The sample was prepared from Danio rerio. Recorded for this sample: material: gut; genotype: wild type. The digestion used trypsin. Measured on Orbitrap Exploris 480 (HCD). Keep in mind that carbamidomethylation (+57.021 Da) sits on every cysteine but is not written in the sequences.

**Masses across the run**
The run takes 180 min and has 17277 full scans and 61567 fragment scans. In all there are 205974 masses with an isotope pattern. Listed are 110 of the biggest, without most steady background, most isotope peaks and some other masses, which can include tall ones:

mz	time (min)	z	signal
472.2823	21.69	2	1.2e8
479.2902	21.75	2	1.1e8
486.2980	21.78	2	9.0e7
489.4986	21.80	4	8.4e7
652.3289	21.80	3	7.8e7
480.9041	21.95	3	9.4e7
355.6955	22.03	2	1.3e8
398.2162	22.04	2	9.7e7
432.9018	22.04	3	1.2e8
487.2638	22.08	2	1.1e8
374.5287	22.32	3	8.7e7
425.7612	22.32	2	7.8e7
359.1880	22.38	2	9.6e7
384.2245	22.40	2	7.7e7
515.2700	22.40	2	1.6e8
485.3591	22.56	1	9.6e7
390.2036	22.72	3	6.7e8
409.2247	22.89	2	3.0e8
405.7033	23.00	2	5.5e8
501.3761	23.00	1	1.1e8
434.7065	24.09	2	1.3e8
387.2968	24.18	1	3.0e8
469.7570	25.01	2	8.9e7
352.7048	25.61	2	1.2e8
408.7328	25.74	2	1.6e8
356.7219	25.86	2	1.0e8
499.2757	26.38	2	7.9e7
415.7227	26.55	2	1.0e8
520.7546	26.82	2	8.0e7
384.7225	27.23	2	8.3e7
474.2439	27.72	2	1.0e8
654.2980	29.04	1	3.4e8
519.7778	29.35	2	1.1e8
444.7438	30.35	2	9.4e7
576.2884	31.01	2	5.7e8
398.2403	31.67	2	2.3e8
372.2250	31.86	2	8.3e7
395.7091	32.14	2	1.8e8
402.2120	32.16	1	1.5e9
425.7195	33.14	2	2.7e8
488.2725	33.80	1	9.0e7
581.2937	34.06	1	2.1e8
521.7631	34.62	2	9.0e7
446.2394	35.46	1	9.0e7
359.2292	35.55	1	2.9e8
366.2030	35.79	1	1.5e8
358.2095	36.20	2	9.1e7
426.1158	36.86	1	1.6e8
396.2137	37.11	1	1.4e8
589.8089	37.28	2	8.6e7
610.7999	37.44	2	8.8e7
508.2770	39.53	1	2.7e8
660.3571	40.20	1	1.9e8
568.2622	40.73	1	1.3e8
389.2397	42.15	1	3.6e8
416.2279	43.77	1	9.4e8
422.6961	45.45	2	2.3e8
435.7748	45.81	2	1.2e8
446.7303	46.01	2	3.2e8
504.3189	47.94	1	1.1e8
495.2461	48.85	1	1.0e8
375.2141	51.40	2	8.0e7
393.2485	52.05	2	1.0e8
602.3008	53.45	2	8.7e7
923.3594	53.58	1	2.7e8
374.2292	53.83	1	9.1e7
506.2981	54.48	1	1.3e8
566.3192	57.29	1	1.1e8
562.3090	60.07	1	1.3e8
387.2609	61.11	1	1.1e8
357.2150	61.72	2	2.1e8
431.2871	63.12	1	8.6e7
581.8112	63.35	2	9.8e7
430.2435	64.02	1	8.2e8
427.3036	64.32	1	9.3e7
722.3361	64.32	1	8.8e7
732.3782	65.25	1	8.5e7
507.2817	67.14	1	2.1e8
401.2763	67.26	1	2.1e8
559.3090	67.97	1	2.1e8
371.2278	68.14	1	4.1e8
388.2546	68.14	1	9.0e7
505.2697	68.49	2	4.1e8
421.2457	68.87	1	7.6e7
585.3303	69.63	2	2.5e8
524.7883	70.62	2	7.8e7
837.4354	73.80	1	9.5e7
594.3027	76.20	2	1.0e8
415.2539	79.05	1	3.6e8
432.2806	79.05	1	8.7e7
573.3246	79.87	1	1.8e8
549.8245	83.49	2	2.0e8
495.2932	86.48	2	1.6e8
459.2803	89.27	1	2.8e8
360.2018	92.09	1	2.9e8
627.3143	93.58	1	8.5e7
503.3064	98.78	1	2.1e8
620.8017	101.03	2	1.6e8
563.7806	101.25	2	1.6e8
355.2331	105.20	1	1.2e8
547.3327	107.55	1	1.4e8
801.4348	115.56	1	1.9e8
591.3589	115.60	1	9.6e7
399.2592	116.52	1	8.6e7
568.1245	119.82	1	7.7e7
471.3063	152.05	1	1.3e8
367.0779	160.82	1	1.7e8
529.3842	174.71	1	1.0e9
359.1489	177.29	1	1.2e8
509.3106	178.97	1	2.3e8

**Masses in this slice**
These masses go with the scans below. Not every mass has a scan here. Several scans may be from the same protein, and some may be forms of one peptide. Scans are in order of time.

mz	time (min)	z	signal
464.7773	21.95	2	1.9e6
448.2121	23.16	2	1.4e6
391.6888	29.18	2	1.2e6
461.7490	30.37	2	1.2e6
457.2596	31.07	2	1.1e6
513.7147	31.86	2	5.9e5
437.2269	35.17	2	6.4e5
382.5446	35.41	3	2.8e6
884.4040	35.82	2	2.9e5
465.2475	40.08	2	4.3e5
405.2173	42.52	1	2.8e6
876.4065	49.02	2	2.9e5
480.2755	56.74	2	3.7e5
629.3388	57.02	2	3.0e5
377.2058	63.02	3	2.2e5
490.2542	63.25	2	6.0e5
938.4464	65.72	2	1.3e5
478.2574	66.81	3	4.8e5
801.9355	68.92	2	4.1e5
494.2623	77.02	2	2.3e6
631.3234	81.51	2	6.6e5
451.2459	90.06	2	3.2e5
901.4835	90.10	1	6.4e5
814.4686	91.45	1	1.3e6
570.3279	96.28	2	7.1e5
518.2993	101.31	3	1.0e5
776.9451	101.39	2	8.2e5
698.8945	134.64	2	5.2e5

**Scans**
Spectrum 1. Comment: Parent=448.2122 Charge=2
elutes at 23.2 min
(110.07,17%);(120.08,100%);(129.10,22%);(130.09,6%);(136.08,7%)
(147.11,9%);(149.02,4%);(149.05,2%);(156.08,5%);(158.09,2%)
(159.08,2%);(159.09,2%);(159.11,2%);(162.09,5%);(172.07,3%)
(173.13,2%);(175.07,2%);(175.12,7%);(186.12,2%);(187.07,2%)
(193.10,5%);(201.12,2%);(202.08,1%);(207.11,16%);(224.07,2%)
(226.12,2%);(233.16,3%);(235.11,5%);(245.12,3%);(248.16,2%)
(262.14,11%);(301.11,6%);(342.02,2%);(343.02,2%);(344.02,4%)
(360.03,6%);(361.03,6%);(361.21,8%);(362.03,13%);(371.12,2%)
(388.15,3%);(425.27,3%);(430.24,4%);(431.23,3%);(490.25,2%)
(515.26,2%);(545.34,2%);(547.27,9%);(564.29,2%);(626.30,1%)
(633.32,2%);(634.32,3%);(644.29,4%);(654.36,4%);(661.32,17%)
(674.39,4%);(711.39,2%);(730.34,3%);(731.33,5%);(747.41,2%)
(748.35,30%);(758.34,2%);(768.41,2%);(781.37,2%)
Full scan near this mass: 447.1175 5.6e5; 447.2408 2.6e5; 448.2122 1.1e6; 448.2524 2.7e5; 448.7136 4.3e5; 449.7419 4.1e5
Peptide candidates: {"FSNGEVDK": "99%"}
What each peak is: 120.08 -> immonium F | 129.10 -> y1-H2O | 130.09 -> y1-NH3 | 147.11 -> y1 | 159.08 -> int(GE-CO) | 172.07 -> int(NG) | 187.07 -> int(GE) | 202.08 -> int(SN) | 207.11 -> a2 | 235.11 -> b2 | 262.14 -> y2 | 301.11 -> int(NGE) | 361.21 -> y3 | 388.15 -> int(SNGE) | 490.25 -> y4 | 547.27 -> y5 | 644.29 -> y6-NH3 | 661.32 -> y6 | 730.34 -> y7-H2O | 731.33 -> y7-NH3 | 748.35 -> y7

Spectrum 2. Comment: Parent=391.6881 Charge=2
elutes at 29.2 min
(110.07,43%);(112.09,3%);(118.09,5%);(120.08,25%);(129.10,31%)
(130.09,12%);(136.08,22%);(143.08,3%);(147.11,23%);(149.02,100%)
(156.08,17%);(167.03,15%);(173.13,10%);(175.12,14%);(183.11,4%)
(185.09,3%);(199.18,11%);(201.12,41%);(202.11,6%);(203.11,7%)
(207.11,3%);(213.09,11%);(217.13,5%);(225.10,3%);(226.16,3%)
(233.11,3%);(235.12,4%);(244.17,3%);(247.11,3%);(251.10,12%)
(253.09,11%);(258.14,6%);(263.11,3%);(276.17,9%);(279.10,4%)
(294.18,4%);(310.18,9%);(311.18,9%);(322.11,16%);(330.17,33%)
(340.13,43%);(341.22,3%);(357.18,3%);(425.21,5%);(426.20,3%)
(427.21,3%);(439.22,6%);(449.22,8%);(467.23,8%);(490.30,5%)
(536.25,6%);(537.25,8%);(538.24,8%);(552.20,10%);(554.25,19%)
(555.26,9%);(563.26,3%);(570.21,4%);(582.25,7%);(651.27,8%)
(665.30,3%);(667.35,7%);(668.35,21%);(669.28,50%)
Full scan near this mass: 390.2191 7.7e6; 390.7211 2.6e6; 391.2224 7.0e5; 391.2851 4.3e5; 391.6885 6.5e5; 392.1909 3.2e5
Peptide candidates: {"LSDHPDV": "99%"}
What each peak is: 110.07 -> immonium H | 118.09 -> y1 | 173.13 -> a2 | 183.11 -> b2-H2O | 201.12 -> b2 | 233.11 -> y2 | 322.11 -> int(SDH-H2O) | 330.17 -> y3 | 340.13 -> int(SDH) | 449.22 -> y4-H2O | 467.23 -> y4 | 582.25 -> y5 | 665.30 -> b6 | 669.28 -> y6

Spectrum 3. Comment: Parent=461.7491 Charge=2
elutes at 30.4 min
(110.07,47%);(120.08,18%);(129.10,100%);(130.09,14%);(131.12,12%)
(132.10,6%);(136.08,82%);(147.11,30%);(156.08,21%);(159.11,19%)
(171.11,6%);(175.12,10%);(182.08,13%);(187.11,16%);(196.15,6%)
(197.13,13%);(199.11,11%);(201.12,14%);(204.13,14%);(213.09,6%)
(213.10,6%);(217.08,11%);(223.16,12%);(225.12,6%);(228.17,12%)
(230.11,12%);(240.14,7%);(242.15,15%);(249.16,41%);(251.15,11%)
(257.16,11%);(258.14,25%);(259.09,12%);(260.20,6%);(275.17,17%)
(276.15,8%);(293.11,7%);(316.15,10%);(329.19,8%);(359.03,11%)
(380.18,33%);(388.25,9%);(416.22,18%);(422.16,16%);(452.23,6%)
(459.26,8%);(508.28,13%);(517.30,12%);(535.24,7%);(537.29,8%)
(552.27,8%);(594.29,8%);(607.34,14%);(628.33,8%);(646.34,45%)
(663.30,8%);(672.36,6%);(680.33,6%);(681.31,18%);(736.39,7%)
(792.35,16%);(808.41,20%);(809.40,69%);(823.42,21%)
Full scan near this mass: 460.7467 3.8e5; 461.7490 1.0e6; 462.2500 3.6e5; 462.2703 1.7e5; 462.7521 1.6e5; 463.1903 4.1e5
Peptide candidates: {"VSEVKPTY": "90%", "IYEEIQK": "5%"}
Another sequence also explains some of the peaks.
What each peak is for the first candidate: 136.08 -> immonium Y | 159.11 -> a2 | 182.08 -> y1 | 187.11 -> b2 | 316.15 -> b3 | 380.18 -> y3 | 508.28 -> y4 | 607.34 -> y5 | 736.39 -> y6 | 823.42 -> y7

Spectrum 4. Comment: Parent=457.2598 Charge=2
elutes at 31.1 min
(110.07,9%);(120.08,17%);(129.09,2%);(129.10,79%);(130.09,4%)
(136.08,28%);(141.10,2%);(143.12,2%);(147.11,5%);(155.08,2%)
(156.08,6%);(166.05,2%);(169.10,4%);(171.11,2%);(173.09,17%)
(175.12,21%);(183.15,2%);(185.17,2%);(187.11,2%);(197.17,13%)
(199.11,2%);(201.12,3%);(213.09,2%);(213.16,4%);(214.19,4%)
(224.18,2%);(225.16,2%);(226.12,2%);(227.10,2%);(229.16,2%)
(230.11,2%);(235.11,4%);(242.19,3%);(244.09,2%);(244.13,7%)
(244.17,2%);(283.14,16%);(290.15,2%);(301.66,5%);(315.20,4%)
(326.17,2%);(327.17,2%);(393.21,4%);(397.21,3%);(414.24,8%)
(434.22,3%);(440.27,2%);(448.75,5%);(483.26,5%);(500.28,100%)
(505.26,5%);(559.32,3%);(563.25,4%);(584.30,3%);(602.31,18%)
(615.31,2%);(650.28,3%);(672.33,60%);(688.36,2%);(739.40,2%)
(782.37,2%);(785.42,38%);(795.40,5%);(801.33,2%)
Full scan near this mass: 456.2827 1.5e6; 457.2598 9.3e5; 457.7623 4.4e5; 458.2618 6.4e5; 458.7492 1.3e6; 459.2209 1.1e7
Peptide candidates: {"KIGDPLDR": "99%"}
What each peak is: 143.12 -> int(IG-CO) | 171.11 -> int(IG) | 175.12 -> y1 | 199.11 -> b4-NH3^2 | 213.09 -> int(DP) | 214.19 -> a2 | 224.18 -> b2-H2O | 225.16 -> b2-NH3 | 242.19 -> b2 | 290.15 -> y2 | 326.17 -> int(DPL) | 393.21 -> y7^2 | 397.21 -> b4-NH3 | 414.24 -> b4 | 448.75 -> p-NH3^2 | 483.26 -> y4-NH3 | 500.28 -> y4 | 615.31 -> y5 | 672.33 -> y6 | 739.40 -> b7 | 785.42 -> y7

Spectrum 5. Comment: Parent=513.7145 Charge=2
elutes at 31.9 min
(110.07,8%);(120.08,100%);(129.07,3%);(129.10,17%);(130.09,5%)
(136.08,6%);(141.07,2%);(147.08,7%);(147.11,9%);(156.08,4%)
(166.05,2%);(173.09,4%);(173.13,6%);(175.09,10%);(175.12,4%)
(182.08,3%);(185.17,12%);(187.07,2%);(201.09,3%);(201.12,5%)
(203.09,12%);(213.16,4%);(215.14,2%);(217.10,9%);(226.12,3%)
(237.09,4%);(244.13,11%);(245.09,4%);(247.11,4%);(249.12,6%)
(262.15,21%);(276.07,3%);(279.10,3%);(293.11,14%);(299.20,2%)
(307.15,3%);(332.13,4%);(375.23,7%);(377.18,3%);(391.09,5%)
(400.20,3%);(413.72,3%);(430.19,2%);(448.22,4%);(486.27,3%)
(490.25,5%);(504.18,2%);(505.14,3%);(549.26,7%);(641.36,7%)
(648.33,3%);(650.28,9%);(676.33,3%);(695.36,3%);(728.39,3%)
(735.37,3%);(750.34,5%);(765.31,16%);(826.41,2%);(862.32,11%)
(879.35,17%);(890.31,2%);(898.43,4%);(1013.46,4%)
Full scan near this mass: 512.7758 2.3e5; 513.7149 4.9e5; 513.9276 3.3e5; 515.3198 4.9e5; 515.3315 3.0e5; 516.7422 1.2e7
Peptide candidates: {"FNDCDLDK": "99%"}
What each peak is: 120.08 -> immonium F | 129.10 -> y1-H2O | 130.09 -> y1-NH3 | 147.11 -> y1 | 244.13 -> y2-H2O | 245.09 -> b2-NH3 | 276.07 -> int(DC) | 375.23 -> y3 | 391.09 -> int(DCD) | 490.25 -> y4 | 504.18 -> int(DCDL) | 505.14 -> int(NDCD) | 650.28 -> y5 | 765.31 -> y6 | 879.35 -> y7

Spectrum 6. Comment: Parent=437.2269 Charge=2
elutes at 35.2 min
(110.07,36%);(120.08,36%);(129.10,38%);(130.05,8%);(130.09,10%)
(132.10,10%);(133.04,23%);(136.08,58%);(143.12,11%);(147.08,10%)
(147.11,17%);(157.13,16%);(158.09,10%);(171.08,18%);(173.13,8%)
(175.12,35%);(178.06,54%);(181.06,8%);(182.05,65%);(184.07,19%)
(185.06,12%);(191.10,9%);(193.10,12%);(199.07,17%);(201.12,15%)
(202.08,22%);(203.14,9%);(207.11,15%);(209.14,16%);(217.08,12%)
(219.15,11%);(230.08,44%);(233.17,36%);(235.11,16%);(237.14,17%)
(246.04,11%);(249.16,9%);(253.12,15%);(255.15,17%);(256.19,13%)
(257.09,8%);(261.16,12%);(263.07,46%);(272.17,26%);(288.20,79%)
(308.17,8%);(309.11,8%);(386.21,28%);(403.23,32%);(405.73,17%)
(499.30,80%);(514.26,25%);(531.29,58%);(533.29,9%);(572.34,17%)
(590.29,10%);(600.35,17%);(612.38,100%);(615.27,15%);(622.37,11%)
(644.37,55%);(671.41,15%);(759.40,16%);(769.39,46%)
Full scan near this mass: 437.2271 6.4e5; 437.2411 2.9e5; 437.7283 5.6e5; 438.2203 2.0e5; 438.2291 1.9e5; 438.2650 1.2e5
Peptide candidates: {"NDLQDLR": "98%"}
What each peak is: 158.09 -> y1-NH3 | 175.12 -> y1 | 202.08 -> a2 | 230.08 -> b2 | 288.20 -> y2 | 403.23 -> y3 | 514.26 -> y4-NH3 | 531.29 -> y4 | 644.37 -> y5 | 759.40 -> y6

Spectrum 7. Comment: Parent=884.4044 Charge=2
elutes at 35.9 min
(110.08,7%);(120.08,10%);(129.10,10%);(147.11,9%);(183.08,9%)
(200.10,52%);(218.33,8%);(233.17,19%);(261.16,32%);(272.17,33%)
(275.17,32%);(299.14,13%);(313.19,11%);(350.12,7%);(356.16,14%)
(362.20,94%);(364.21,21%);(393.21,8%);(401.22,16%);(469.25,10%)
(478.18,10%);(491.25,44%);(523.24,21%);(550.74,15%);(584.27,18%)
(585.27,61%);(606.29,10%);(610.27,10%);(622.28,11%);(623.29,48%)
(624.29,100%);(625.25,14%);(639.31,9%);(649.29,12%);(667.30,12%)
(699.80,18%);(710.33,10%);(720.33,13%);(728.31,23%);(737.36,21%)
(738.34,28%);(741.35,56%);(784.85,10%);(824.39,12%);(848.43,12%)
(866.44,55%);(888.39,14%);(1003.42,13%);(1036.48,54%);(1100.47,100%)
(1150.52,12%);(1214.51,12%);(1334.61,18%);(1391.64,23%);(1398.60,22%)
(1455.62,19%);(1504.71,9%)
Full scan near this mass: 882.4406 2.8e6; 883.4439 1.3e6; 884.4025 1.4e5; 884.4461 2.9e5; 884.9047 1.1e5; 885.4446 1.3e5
Peptide candidates: {"AQLGPSNPDM[+15.9949]PQDEPR": "99%"}
What each peak is: 183.08 -> b2-NH3 | 200.10 -> b2 | 272.17 -> y2 | 299.14 -> int(PSN) | 313.19 -> b3 | 356.16 -> int(GPSN) | 401.22 -> y3 | 550.74 -> y9^2 | 699.80 -> y12^2 | 728.31 -> y13^2 | 741.35 -> y6 | 784.85 -> y14^2 | 824.39 -> y7-CH4SO | 888.39 -> y7 | 1003.42 -> y8 | 1036.48 -> y9-CH4SO | 1100.47 -> y9 | 1150.52 -> y10-CH4SO | 1214.51 -> y10 | 1334.61 -> y12-CH4SO | 1398.60 -> y12 | 1455.62 -> y13 | 1504.71 -> y14-CH4SO

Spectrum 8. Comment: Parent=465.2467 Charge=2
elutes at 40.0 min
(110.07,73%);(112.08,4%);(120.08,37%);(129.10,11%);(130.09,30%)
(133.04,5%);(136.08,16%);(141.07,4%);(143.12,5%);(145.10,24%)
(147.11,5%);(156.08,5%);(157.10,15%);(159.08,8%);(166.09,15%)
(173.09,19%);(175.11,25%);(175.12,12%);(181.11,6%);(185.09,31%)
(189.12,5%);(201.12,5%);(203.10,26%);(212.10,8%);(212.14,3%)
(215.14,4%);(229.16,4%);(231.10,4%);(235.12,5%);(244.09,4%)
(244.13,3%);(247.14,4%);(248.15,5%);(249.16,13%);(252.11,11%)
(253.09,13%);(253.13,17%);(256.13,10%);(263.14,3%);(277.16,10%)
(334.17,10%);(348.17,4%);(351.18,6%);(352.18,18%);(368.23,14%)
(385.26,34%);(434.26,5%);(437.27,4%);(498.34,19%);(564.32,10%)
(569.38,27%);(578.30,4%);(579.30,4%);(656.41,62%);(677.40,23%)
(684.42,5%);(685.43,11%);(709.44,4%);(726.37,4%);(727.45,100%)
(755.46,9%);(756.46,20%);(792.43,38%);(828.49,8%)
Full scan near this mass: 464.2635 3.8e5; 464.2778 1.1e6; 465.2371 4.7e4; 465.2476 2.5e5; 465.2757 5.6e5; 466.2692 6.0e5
Peptide candidates: {"HDIFLER": "50%"}
What each peak is: 110.07 -> immonium H | 120.08 -> immonium F | 175.12 -> y1 | 253.09 -> b2 | 348.17 -> b3-H2O | 564.32 -> y4 | 677.40 -> y5 | 792.43 -> y6

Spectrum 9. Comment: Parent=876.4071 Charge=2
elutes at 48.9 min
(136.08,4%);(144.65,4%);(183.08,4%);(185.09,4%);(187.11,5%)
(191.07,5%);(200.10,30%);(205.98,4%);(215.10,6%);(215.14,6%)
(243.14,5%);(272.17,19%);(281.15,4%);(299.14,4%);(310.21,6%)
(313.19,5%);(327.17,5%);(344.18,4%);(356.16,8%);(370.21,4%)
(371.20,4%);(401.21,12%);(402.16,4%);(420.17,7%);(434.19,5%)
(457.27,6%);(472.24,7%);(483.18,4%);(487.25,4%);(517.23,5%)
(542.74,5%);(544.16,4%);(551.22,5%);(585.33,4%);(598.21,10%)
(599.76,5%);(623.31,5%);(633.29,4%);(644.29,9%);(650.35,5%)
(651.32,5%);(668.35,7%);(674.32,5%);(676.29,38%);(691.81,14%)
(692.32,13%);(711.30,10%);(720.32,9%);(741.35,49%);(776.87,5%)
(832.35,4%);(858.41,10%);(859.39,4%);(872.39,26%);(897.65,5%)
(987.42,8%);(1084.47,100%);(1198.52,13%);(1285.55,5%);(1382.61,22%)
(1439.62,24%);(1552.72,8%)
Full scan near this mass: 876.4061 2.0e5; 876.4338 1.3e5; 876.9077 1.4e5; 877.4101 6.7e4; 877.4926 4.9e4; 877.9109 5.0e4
Against scan 7, this peptide measures about 15.99 Da lighter. Recurring here: that scan's b2, b3, y2, y3 and y6. Shifted by that mass, divided by the ion's charge: that scan's y7 to 872.39, y8 to 987.42, y9 to 1084.47, y9^2 to 542.74, y10 to 1198.52.
Peptide candidates: {"AQLGPSNPDMPQDEPR": "99%"}
What each peak is: 183.08 -> b2-NH3 | 185.09 -> int(PS) | 200.10 -> b2 | 272.17 -> y2 | 299.14 -> int(PSN) | 313.19 -> b3 | 356.16 -> int(GPSN) | 370.21 -> b4 | 401.21 -> y3 | 542.74 -> y9^2 | 599.76 -> y10^2 | 651.32 -> b7-NH3 | 691.81 -> y12^2 | 720.32 -> y13^2 | 741.35 -> y6 | 776.87 -> y14^2 | 872.39 -> y7 | 987.42 -> y8 | 1084.47 -> y9 | 1198.52 -> y10 | 1285.55 -> y11 | 1382.61 -> y12 | 1439.62 -> y13 | 1552.72 -> y14

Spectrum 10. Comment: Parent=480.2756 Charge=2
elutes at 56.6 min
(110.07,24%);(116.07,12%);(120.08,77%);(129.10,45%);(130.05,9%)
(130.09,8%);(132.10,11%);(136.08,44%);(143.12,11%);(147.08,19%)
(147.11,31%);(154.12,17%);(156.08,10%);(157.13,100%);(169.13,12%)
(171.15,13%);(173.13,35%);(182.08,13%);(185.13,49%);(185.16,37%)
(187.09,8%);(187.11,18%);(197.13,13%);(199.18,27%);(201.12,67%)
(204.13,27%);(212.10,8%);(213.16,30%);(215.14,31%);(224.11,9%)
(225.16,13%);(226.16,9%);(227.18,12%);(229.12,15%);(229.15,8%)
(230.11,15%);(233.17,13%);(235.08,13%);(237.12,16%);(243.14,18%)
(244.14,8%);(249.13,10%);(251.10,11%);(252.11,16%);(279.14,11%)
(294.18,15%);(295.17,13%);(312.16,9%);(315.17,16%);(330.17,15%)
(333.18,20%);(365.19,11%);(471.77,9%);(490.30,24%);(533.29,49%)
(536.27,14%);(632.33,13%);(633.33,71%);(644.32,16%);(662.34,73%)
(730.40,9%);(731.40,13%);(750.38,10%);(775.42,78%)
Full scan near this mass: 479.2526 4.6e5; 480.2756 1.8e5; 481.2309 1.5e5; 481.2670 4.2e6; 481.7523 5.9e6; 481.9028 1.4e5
Peptide candidates: {"ALIESIEGK": "99%"}
What each peak is: 129.10 -> y1-H2O | 130.09 -> y1-NH3 | 147.11 -> y1 | 157.13 -> a2 | 185.13 -> b2 | 187.11 -> y2-NH3 | 204.13 -> y2 | 312.16 -> int(IES-H2O) | 315.17 -> y3-H2O | 330.17 -> int(IES) | 333.18 -> y3 | 533.29 -> y5 | 644.32 -> y6-H2O | 662.34 -> y6 | 775.42 -> y7

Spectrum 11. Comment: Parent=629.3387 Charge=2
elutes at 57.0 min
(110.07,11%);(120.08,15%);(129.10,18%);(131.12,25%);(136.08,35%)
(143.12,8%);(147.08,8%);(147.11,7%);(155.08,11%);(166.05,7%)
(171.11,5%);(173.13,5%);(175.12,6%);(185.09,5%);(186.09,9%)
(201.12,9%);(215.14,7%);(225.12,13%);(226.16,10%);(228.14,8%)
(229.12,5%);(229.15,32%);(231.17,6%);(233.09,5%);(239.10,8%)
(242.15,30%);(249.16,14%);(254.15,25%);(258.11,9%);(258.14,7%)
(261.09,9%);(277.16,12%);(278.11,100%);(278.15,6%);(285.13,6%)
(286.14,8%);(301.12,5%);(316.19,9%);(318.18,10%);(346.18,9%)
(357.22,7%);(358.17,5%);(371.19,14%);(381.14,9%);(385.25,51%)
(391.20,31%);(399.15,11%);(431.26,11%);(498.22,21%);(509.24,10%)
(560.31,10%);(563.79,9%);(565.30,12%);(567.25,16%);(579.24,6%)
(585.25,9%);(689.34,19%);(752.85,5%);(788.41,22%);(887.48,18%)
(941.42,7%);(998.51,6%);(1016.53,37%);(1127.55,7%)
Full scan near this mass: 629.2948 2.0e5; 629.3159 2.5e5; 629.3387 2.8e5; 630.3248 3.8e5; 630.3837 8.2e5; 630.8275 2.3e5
Peptide candidates: {"LQEVVEELGNK": "99%"}
What each peak is: 129.10 -> y1-H2O | 147.11 -> y1 | 225.12 -> b2-NH3 | 242.15 -> b2 | 318.18 -> y3 | 371.19 -> b3 | 431.26 -> y4 | 560.31 -> y5 | 563.79 -> y10-H2O^2 | 689.34 -> y6 | 788.41 -> y7 | 887.48 -> y8 | 998.51 -> y9-H2O | 1016.53 -> y9 | 1127.55 -> y10-NH3

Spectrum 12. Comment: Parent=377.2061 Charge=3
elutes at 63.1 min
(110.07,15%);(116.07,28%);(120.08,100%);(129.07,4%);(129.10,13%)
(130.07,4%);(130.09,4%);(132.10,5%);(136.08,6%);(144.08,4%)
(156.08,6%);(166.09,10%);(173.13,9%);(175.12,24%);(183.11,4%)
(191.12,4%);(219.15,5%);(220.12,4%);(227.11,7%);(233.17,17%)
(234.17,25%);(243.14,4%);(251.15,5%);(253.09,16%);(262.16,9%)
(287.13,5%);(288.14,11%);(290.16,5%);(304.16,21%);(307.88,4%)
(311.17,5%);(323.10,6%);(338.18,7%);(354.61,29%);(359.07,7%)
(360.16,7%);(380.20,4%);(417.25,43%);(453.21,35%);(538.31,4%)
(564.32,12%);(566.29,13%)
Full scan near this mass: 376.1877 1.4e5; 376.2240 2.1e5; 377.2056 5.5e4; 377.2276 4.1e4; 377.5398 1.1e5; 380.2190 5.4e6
Peptide candidates: {"SIHDIFLER": "99%"}
What each peak is: 110.07 -> immonium H | 120.08 -> immonium F | 173.13 -> a2 | 175.12 -> y1 | 183.11 -> b2-H2O | 227.11 -> b4^2 | 251.15 -> int(IH) | 253.09 -> int(HD) | 287.13 -> y2-NH3 | 304.16 -> y2 | 338.18 -> b3 | 417.25 -> y3 | 453.21 -> b4 | 564.32 -> y4 | 566.29 -> b5

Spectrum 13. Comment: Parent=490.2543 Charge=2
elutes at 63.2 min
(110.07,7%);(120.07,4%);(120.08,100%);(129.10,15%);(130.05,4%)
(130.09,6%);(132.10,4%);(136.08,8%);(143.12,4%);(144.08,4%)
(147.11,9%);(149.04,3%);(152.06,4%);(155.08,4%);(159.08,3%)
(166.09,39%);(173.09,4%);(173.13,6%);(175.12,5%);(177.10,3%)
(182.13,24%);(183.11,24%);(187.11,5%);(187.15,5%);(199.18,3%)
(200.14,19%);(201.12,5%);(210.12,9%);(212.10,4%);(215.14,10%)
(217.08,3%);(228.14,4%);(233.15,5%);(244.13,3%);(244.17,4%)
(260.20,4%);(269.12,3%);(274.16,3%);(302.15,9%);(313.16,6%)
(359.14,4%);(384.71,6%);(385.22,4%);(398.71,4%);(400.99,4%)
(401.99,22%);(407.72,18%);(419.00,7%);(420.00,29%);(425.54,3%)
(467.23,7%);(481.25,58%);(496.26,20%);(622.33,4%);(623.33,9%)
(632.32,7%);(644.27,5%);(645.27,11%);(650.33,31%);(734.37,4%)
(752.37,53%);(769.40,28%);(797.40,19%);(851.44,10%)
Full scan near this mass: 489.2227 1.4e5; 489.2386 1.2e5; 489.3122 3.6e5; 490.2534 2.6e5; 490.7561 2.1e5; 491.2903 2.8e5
Peptide candidates: {"QVERPGFF": "99%"}
What each peak is: 120.08 -> immonium F | 155.08 -> int(PG) | 166.09 -> y1 | 200.14 -> a2 | 210.12 -> b2-H2O | 228.14 -> b2 | 302.15 -> int(PGF) | 313.16 -> y2 | 385.22 -> int(VER) | 398.71 -> b7-H2O^2 | 407.72 -> b7^2 | 467.23 -> y4 | 481.25 -> p-H2O^2 | 496.26 -> b4-NH3 | 623.33 -> y5 | 650.33 -> b6-NH3 | 734.37 -> y6-H2O | 752.37 -> y6 | 797.40 -> b7-NH3 | 851.44 -> y7

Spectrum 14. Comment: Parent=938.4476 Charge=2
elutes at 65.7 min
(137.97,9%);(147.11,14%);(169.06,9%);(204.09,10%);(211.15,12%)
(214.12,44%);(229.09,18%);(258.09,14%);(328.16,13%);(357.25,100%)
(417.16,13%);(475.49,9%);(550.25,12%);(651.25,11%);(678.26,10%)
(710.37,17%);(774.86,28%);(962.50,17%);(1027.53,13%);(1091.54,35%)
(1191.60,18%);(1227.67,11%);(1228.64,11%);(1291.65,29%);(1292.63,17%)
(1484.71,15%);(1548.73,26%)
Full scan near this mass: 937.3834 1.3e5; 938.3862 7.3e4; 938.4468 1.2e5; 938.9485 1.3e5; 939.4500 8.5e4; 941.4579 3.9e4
Peptide candidates: {"VNNPCTVEEEM[+15.9949]SIPLK": "90%"}
What each peak is: 147.11 -> y1 | 211.15 -> int(IP) | 214.12 -> b2 | 229.09 -> int(NN) | 258.09 -> int(PC) | 328.16 -> b3 | 357.25 -> y3 | 774.86 -> y13^2 | 962.50 -> y8 | 1027.53 -> y9-CH4SO | 1091.54 -> y9 | 1291.65 -> y11 | 1548.73 -> y13

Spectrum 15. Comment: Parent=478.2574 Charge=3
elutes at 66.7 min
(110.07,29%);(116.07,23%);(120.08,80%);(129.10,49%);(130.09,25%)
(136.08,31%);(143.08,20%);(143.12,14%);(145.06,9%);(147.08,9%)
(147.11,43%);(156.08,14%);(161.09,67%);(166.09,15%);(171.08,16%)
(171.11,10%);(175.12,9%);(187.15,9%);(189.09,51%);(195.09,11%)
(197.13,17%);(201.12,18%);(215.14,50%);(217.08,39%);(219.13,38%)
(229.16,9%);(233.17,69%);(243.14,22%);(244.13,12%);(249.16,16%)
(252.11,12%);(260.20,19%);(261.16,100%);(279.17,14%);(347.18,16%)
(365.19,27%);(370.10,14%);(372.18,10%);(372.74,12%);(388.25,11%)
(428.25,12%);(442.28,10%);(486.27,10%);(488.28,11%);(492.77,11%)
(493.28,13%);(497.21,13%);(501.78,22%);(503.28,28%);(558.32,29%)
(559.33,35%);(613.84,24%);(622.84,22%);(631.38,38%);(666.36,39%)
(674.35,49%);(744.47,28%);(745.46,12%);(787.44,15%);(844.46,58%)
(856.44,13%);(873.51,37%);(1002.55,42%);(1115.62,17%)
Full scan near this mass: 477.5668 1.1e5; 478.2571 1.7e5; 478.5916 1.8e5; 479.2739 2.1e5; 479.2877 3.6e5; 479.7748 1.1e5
Peptide candidates: {"TSELEELKDQIK": "99%"}
What each peak is: 129.10 -> y1-H2O | 130.09 -> y1-NH3 | 147.11 -> y1 | 161.09 -> a2 | 171.08 -> b2-H2O | 189.09 -> b2 | 260.20 -> y2 | 372.18 -> int(ELE) | 372.74 -> y6^2 | 388.25 -> y3 | 428.25 -> y7-H2O^2 | 492.77 -> y8-H2O^2 | 493.28 -> y8-H2O^2 isotope | 501.78 -> y8^2 | 503.28 -> y4 | 558.32 -> y9^2 | 613.84 -> y10-H2O^2 | 622.84 -> y10^2 | 631.38 -> y5 | 666.36 -> y11^2 | 873.51 -> y7 | 1002.55 -> y8

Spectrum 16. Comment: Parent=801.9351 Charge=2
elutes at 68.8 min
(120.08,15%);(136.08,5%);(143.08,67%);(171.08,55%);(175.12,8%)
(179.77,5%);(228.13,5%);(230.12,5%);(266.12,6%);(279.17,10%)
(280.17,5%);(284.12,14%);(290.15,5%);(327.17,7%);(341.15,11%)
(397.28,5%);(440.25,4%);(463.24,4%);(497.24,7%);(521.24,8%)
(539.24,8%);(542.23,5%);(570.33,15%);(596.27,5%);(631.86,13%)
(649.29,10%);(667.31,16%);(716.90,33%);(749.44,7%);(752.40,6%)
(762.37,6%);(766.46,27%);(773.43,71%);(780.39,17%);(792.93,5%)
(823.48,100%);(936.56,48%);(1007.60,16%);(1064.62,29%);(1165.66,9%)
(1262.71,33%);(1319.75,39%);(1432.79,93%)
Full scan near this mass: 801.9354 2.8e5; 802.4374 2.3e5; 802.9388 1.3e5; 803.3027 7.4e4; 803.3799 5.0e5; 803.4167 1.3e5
Peptide candidates: {"GP[+15.9949]P[+15.9949]GPTGAIGPVGPAGIR": "90%"}
What each peak is: 143.08 -> a2 | 171.08 -> b2 | 175.12 -> y1 | 230.12 -> int(TGA) | 266.12 -> b3-H2O | 284.12 -> b3 | 327.17 -> int(PTGA) | 341.15 -> b4 | 440.25 -> int(PTGAI) | 497.24 -> int(P[+15.9949]GPTGA) | 521.24 -> b6-H2O | 539.24 -> b6 | 570.33 -> y6 | 596.27 -> b7 | 631.86 -> y14^2 | 649.29 -> b8-H2O | 667.31 -> b8 | 716.90 -> y16^2 | 749.44 -> y8-NH3 | 752.40 -> a9 | 762.37 -> b9-H2O | 766.46 -> y8 | 773.43 -> y17^2 | 780.39 -> b9 | 792.93 -> p-H2O^2 | 823.48 -> y9 | 936.56 -> y10 | 1007.60 -> y11 | 1064.62 -> y12 | 1165.66 -> y13 | 1262.71 -> y14 | 1319.75 -> y15 | 1432.79 -> y16

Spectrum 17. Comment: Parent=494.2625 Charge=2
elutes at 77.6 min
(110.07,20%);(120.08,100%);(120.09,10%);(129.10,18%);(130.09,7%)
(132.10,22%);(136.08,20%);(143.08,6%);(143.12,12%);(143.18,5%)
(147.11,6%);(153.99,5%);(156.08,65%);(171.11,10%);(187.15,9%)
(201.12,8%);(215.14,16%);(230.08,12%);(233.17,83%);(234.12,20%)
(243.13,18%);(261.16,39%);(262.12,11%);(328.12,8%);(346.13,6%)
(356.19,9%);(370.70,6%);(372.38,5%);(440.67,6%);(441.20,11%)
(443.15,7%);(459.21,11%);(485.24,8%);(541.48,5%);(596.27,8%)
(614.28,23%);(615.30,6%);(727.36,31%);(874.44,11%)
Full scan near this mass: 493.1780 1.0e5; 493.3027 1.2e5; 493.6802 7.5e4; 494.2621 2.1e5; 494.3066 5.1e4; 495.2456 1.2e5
Peptide candidates: {"LFIEESIH": "99%"}
What each peak is: 110.07 -> immonium H | 120.08 -> immonium F | 156.08 -> y1 | 201.12 -> int(SI) | 215.14 -> int(IE-CO) | 233.17 -> a2 | 243.13 -> int(IE) | 261.16 -> b2 | 356.19 -> y3 | 459.21 -> int(IEES) | 485.24 -> y4 | 596.27 -> y5-H2O | 614.28 -> y5 | 727.36 -> y6 | 874.44 -> y7

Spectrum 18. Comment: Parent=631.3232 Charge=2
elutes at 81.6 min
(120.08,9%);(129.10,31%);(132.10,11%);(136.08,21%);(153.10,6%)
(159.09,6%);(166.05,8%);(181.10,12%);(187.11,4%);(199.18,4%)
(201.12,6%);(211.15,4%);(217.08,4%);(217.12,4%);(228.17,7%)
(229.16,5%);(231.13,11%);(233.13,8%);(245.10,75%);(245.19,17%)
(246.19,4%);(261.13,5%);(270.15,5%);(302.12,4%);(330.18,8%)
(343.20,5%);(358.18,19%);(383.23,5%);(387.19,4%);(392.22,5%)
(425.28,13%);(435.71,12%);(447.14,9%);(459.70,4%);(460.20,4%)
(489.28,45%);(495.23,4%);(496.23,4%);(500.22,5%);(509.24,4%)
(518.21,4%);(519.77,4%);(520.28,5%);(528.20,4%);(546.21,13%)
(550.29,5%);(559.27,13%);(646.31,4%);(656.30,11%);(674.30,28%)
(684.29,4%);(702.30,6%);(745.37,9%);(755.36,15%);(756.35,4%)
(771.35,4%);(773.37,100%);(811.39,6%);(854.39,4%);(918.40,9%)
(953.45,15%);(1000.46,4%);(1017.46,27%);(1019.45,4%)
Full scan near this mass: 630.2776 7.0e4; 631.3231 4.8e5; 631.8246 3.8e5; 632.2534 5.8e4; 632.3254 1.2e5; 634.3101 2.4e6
Peptide candidates: {"VKDTDDVPM[+15.9949]IL": "99%"}
What each peak is: 132.10 -> y1 | 211.15 -> b2-NH3 | 217.08 -> int(DT) | 228.17 -> b2 | 233.13 -> int(M[+15.9949]I-CO) | 245.10 -> int(PM[+15.9949]) | 245.19 -> y2 | 261.13 -> int(M[+15.9949]I) | 343.20 -> b3 | 358.18 -> int(PM[+15.9949]I) | 387.19 -> b7^2 | 392.22 -> y3 | 425.28 -> y4-CH4SO | 435.71 -> b8^2 | 447.14 -> int(DTDD) | 489.28 -> y4 | 500.22 -> b9-H2O^2 | 509.24 -> b9^2 | 559.27 -> b5 | 656.30 -> b6-H2O | 674.30 -> b6 | 745.37 -> a7 | 755.36 -> b7-H2O | 756.35 -> b7-NH3 | 773.37 -> b7 | 1017.46 -> b9

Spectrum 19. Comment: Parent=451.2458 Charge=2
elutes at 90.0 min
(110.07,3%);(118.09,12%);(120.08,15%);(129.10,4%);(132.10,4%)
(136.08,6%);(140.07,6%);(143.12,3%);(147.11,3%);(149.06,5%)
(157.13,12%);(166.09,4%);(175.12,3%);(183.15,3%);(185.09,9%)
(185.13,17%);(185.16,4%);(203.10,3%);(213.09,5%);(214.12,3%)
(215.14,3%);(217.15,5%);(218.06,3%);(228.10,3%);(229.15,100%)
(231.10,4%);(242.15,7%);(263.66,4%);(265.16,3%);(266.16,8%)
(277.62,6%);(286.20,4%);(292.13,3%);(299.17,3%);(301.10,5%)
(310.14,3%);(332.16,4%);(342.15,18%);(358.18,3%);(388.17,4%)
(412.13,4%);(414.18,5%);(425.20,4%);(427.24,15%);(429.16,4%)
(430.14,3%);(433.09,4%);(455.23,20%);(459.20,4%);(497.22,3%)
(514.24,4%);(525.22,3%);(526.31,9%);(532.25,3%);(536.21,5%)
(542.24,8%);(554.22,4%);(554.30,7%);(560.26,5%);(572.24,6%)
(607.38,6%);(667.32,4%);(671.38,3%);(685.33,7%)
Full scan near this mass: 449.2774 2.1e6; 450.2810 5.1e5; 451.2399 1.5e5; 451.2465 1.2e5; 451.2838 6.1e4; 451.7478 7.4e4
Peptide candidates: {"IQGCTIPI": "99%"}
What each peak is: 132.10 -> y1 | 229.15 -> y2 | 242.15 -> b2 | 299.17 -> b3 | 459.20 -> b4 | 532.25 -> a5 | 542.24 -> b5-H2O | 560.26 -> b5

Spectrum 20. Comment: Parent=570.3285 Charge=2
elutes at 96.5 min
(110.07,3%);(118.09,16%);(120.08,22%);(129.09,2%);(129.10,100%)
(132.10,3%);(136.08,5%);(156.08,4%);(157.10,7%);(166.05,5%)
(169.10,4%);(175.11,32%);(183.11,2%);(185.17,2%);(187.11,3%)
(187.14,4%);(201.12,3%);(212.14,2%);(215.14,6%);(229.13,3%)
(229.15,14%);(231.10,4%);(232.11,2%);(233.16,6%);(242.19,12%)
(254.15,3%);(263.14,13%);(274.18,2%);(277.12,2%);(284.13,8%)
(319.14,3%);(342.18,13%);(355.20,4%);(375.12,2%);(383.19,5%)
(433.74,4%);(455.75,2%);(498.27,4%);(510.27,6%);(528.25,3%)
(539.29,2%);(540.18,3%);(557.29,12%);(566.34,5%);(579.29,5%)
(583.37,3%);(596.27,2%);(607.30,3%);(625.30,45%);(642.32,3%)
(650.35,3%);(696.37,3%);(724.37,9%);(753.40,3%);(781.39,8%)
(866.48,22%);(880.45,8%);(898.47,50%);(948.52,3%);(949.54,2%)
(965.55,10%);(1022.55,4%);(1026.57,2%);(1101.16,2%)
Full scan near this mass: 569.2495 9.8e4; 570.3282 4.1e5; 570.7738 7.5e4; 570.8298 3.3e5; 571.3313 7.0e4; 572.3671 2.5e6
Peptide candidates: {"LKPPFPADVGV": "99%"}
What each peak is: 118.09 -> y1 | 120.08 -> immonium F | 157.10 -> y2-H2O | 175.11 -> y2 | 242.19 -> b2 | 274.18 -> y3 | 284.13 -> int(PAD) | 342.18 -> int(PPF) | 383.19 -> int(PADV) | 433.74 -> b8^2 | 510.27 -> int(PPFPA) | 539.29 -> y6-H2O | 557.29 -> y6 | 566.34 -> b5-NH3 | 583.37 -> b5 | 625.30 -> int(PPFPAD) | 866.48 -> b8 | 880.45 -> y9-H2O | 898.47 -> y9 | 948.52 -> b9-NH3 | 965.55 -> b9 | 1022.55 -> b10 | 1026.57 -> y10

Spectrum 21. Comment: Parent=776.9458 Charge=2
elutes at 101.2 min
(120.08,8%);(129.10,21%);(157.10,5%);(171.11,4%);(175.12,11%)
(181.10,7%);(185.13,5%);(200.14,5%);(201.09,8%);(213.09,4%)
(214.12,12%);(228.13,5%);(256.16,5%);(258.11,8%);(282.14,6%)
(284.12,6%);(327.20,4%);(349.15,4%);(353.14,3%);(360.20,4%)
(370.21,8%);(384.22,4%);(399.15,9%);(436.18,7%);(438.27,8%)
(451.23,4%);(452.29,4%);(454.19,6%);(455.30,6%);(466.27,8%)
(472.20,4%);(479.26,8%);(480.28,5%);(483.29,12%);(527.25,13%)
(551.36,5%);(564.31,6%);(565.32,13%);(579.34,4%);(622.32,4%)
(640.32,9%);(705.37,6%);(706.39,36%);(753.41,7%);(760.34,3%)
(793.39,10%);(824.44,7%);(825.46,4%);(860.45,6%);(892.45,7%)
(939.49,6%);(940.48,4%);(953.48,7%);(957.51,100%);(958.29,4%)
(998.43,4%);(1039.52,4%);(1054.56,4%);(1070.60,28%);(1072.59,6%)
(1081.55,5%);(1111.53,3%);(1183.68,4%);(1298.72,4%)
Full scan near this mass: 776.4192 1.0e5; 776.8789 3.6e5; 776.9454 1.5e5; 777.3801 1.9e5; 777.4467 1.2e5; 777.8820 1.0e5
Peptide candidates: {"GVVNILPGSGSLVGQR": "99%"}
What each peak is: 129.10 -> a2 | 157.10 -> b2 | 175.12 -> y1 | 200.14 -> int(NI-CO) | 214.12 -> int(VN) | 228.13 -> int(NI) | 256.16 -> b3 | 327.20 -> int(VNI) | 360.20 -> y3 | 370.21 -> b4 | 438.27 -> int(NILP) | 455.30 -> a5 | 466.27 -> b5-NH3 | 479.26 -> y10^2 | 483.29 -> b5 | 579.34 -> b6-NH3 | 860.45 -> y9 | 939.49 -> y10-H2O | 940.48 -> y10-NH3 | 957.51 -> y10 | 1070.60 -> y11 | 1183.68 -> y12

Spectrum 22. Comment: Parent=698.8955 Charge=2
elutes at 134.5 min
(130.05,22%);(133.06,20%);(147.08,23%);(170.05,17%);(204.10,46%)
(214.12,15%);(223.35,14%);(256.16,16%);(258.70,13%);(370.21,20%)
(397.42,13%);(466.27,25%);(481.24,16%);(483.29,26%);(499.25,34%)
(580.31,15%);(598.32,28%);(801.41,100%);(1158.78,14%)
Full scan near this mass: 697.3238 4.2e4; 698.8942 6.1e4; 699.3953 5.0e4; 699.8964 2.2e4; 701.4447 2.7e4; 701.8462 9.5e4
Relative to scan 21, the neutral mass is about 156.10 Da lighter. Shared peaks include that scan's b4 and b5. Moved by the same mass: that scan's y3 to 204.10 (y2 here), y10 to 801.41 (y9 here).
Peptide candidates: {"GVVNILPGSGSLVGQ": "90%"}
What each peak is: 130.05 -> y1-NH3 | 147.08 -> y1 | 204.10 -> y2 | 214.12 -> int(VN) | 370.21 -> b4 | 466.27 -> b5-NH3 | 483.29 -> b5 | 499.25 -> int(PGSGSL) | 801.41 -> y9

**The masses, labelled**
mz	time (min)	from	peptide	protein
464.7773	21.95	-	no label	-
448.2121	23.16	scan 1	FSNGEVDK	aldh1l1
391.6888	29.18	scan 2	LSDHPDV	aldh1l1
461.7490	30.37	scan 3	VSEVKPTY	puraa
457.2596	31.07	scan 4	KIGDPLDR	aldh1l1
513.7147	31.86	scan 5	FNDCDLDK	aldh1l1
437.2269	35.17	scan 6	NDLQDLR	rap1b
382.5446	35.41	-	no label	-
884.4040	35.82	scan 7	AQLGPSNPDM[+15.9949]PQDEPR	puraa
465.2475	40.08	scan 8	HDIFLER (uncertain)	aldh1l1, if the peptide is right
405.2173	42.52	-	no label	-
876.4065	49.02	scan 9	AQLGPSNPDMPQDEPR	puraa
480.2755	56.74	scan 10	ALIESIEGK	ndufv1
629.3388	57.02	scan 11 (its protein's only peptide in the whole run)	LQEVVEELGNK	dhrs7b (rests on one peptide)
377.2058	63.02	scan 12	SIHDIFLER	aldh1l1
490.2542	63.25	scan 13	QVERPGFF	aldh1l1
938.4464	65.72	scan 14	VNNPCTVEEEM[+15.9949]SIPLK	ndufv1
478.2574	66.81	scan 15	TSELEELKDQIK	cd2ap
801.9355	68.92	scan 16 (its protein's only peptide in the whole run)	GP[+15.9949]P[+15.9949]GPTGAIGPVGPAGIR	col12a1b (rests on one peptide)
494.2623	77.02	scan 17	LFIEESIH	aldh1l1
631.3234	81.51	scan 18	VKDTDDVPM[+15.9949]IL	rap1b
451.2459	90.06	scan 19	IQGCTIPI	aldh1l1
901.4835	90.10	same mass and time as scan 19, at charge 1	IQGCTIPI	aldh1l1
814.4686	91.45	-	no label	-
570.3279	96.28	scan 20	LKPPFPADVGV	ndufv1
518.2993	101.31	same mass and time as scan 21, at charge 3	GVVNILPGSGSLVGQR	aldh1l1
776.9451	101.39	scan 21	GVVNILPGSGSLVGQR	aldh1l1
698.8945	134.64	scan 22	GVVNILPGSGSLVGQ	aldh1l1

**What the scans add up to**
- Scans 1, 2, 4, 5, 12, 13, 17, 19, 21 and 22: 10 peptides of 10-formyltetrahydrofolate dehydrogenase (aldh1l1, E3NZ06). These scans cover residues 541-548, 622-644, 684-691, 714-727, 736-743, 779-786 and 816-823 of its 903 residues. Scan 8 may belong here too.
- Scans 3, 7 and 9: 2 peptides of Pur-alpha (puraa, Q6JIZ2). These scans cover residues 103-118 and 224-231 of its 287 residues.
- Scans 6 and 18: 2 peptides of Ras-related protein Rap-1b (rap1b, Q6TEN1). These scans cover residues 91-97 and 103-113 of its 184 residues.
- Scans 10, 14 and 20: 3 peptides of NADH dehydrogenase [ubiquinone] flavoprotein 1, mitochondrial (ndufv1, Q6AZA2). These scans cover residues 242-250, 256-266 and 313-328 of its 492 residues.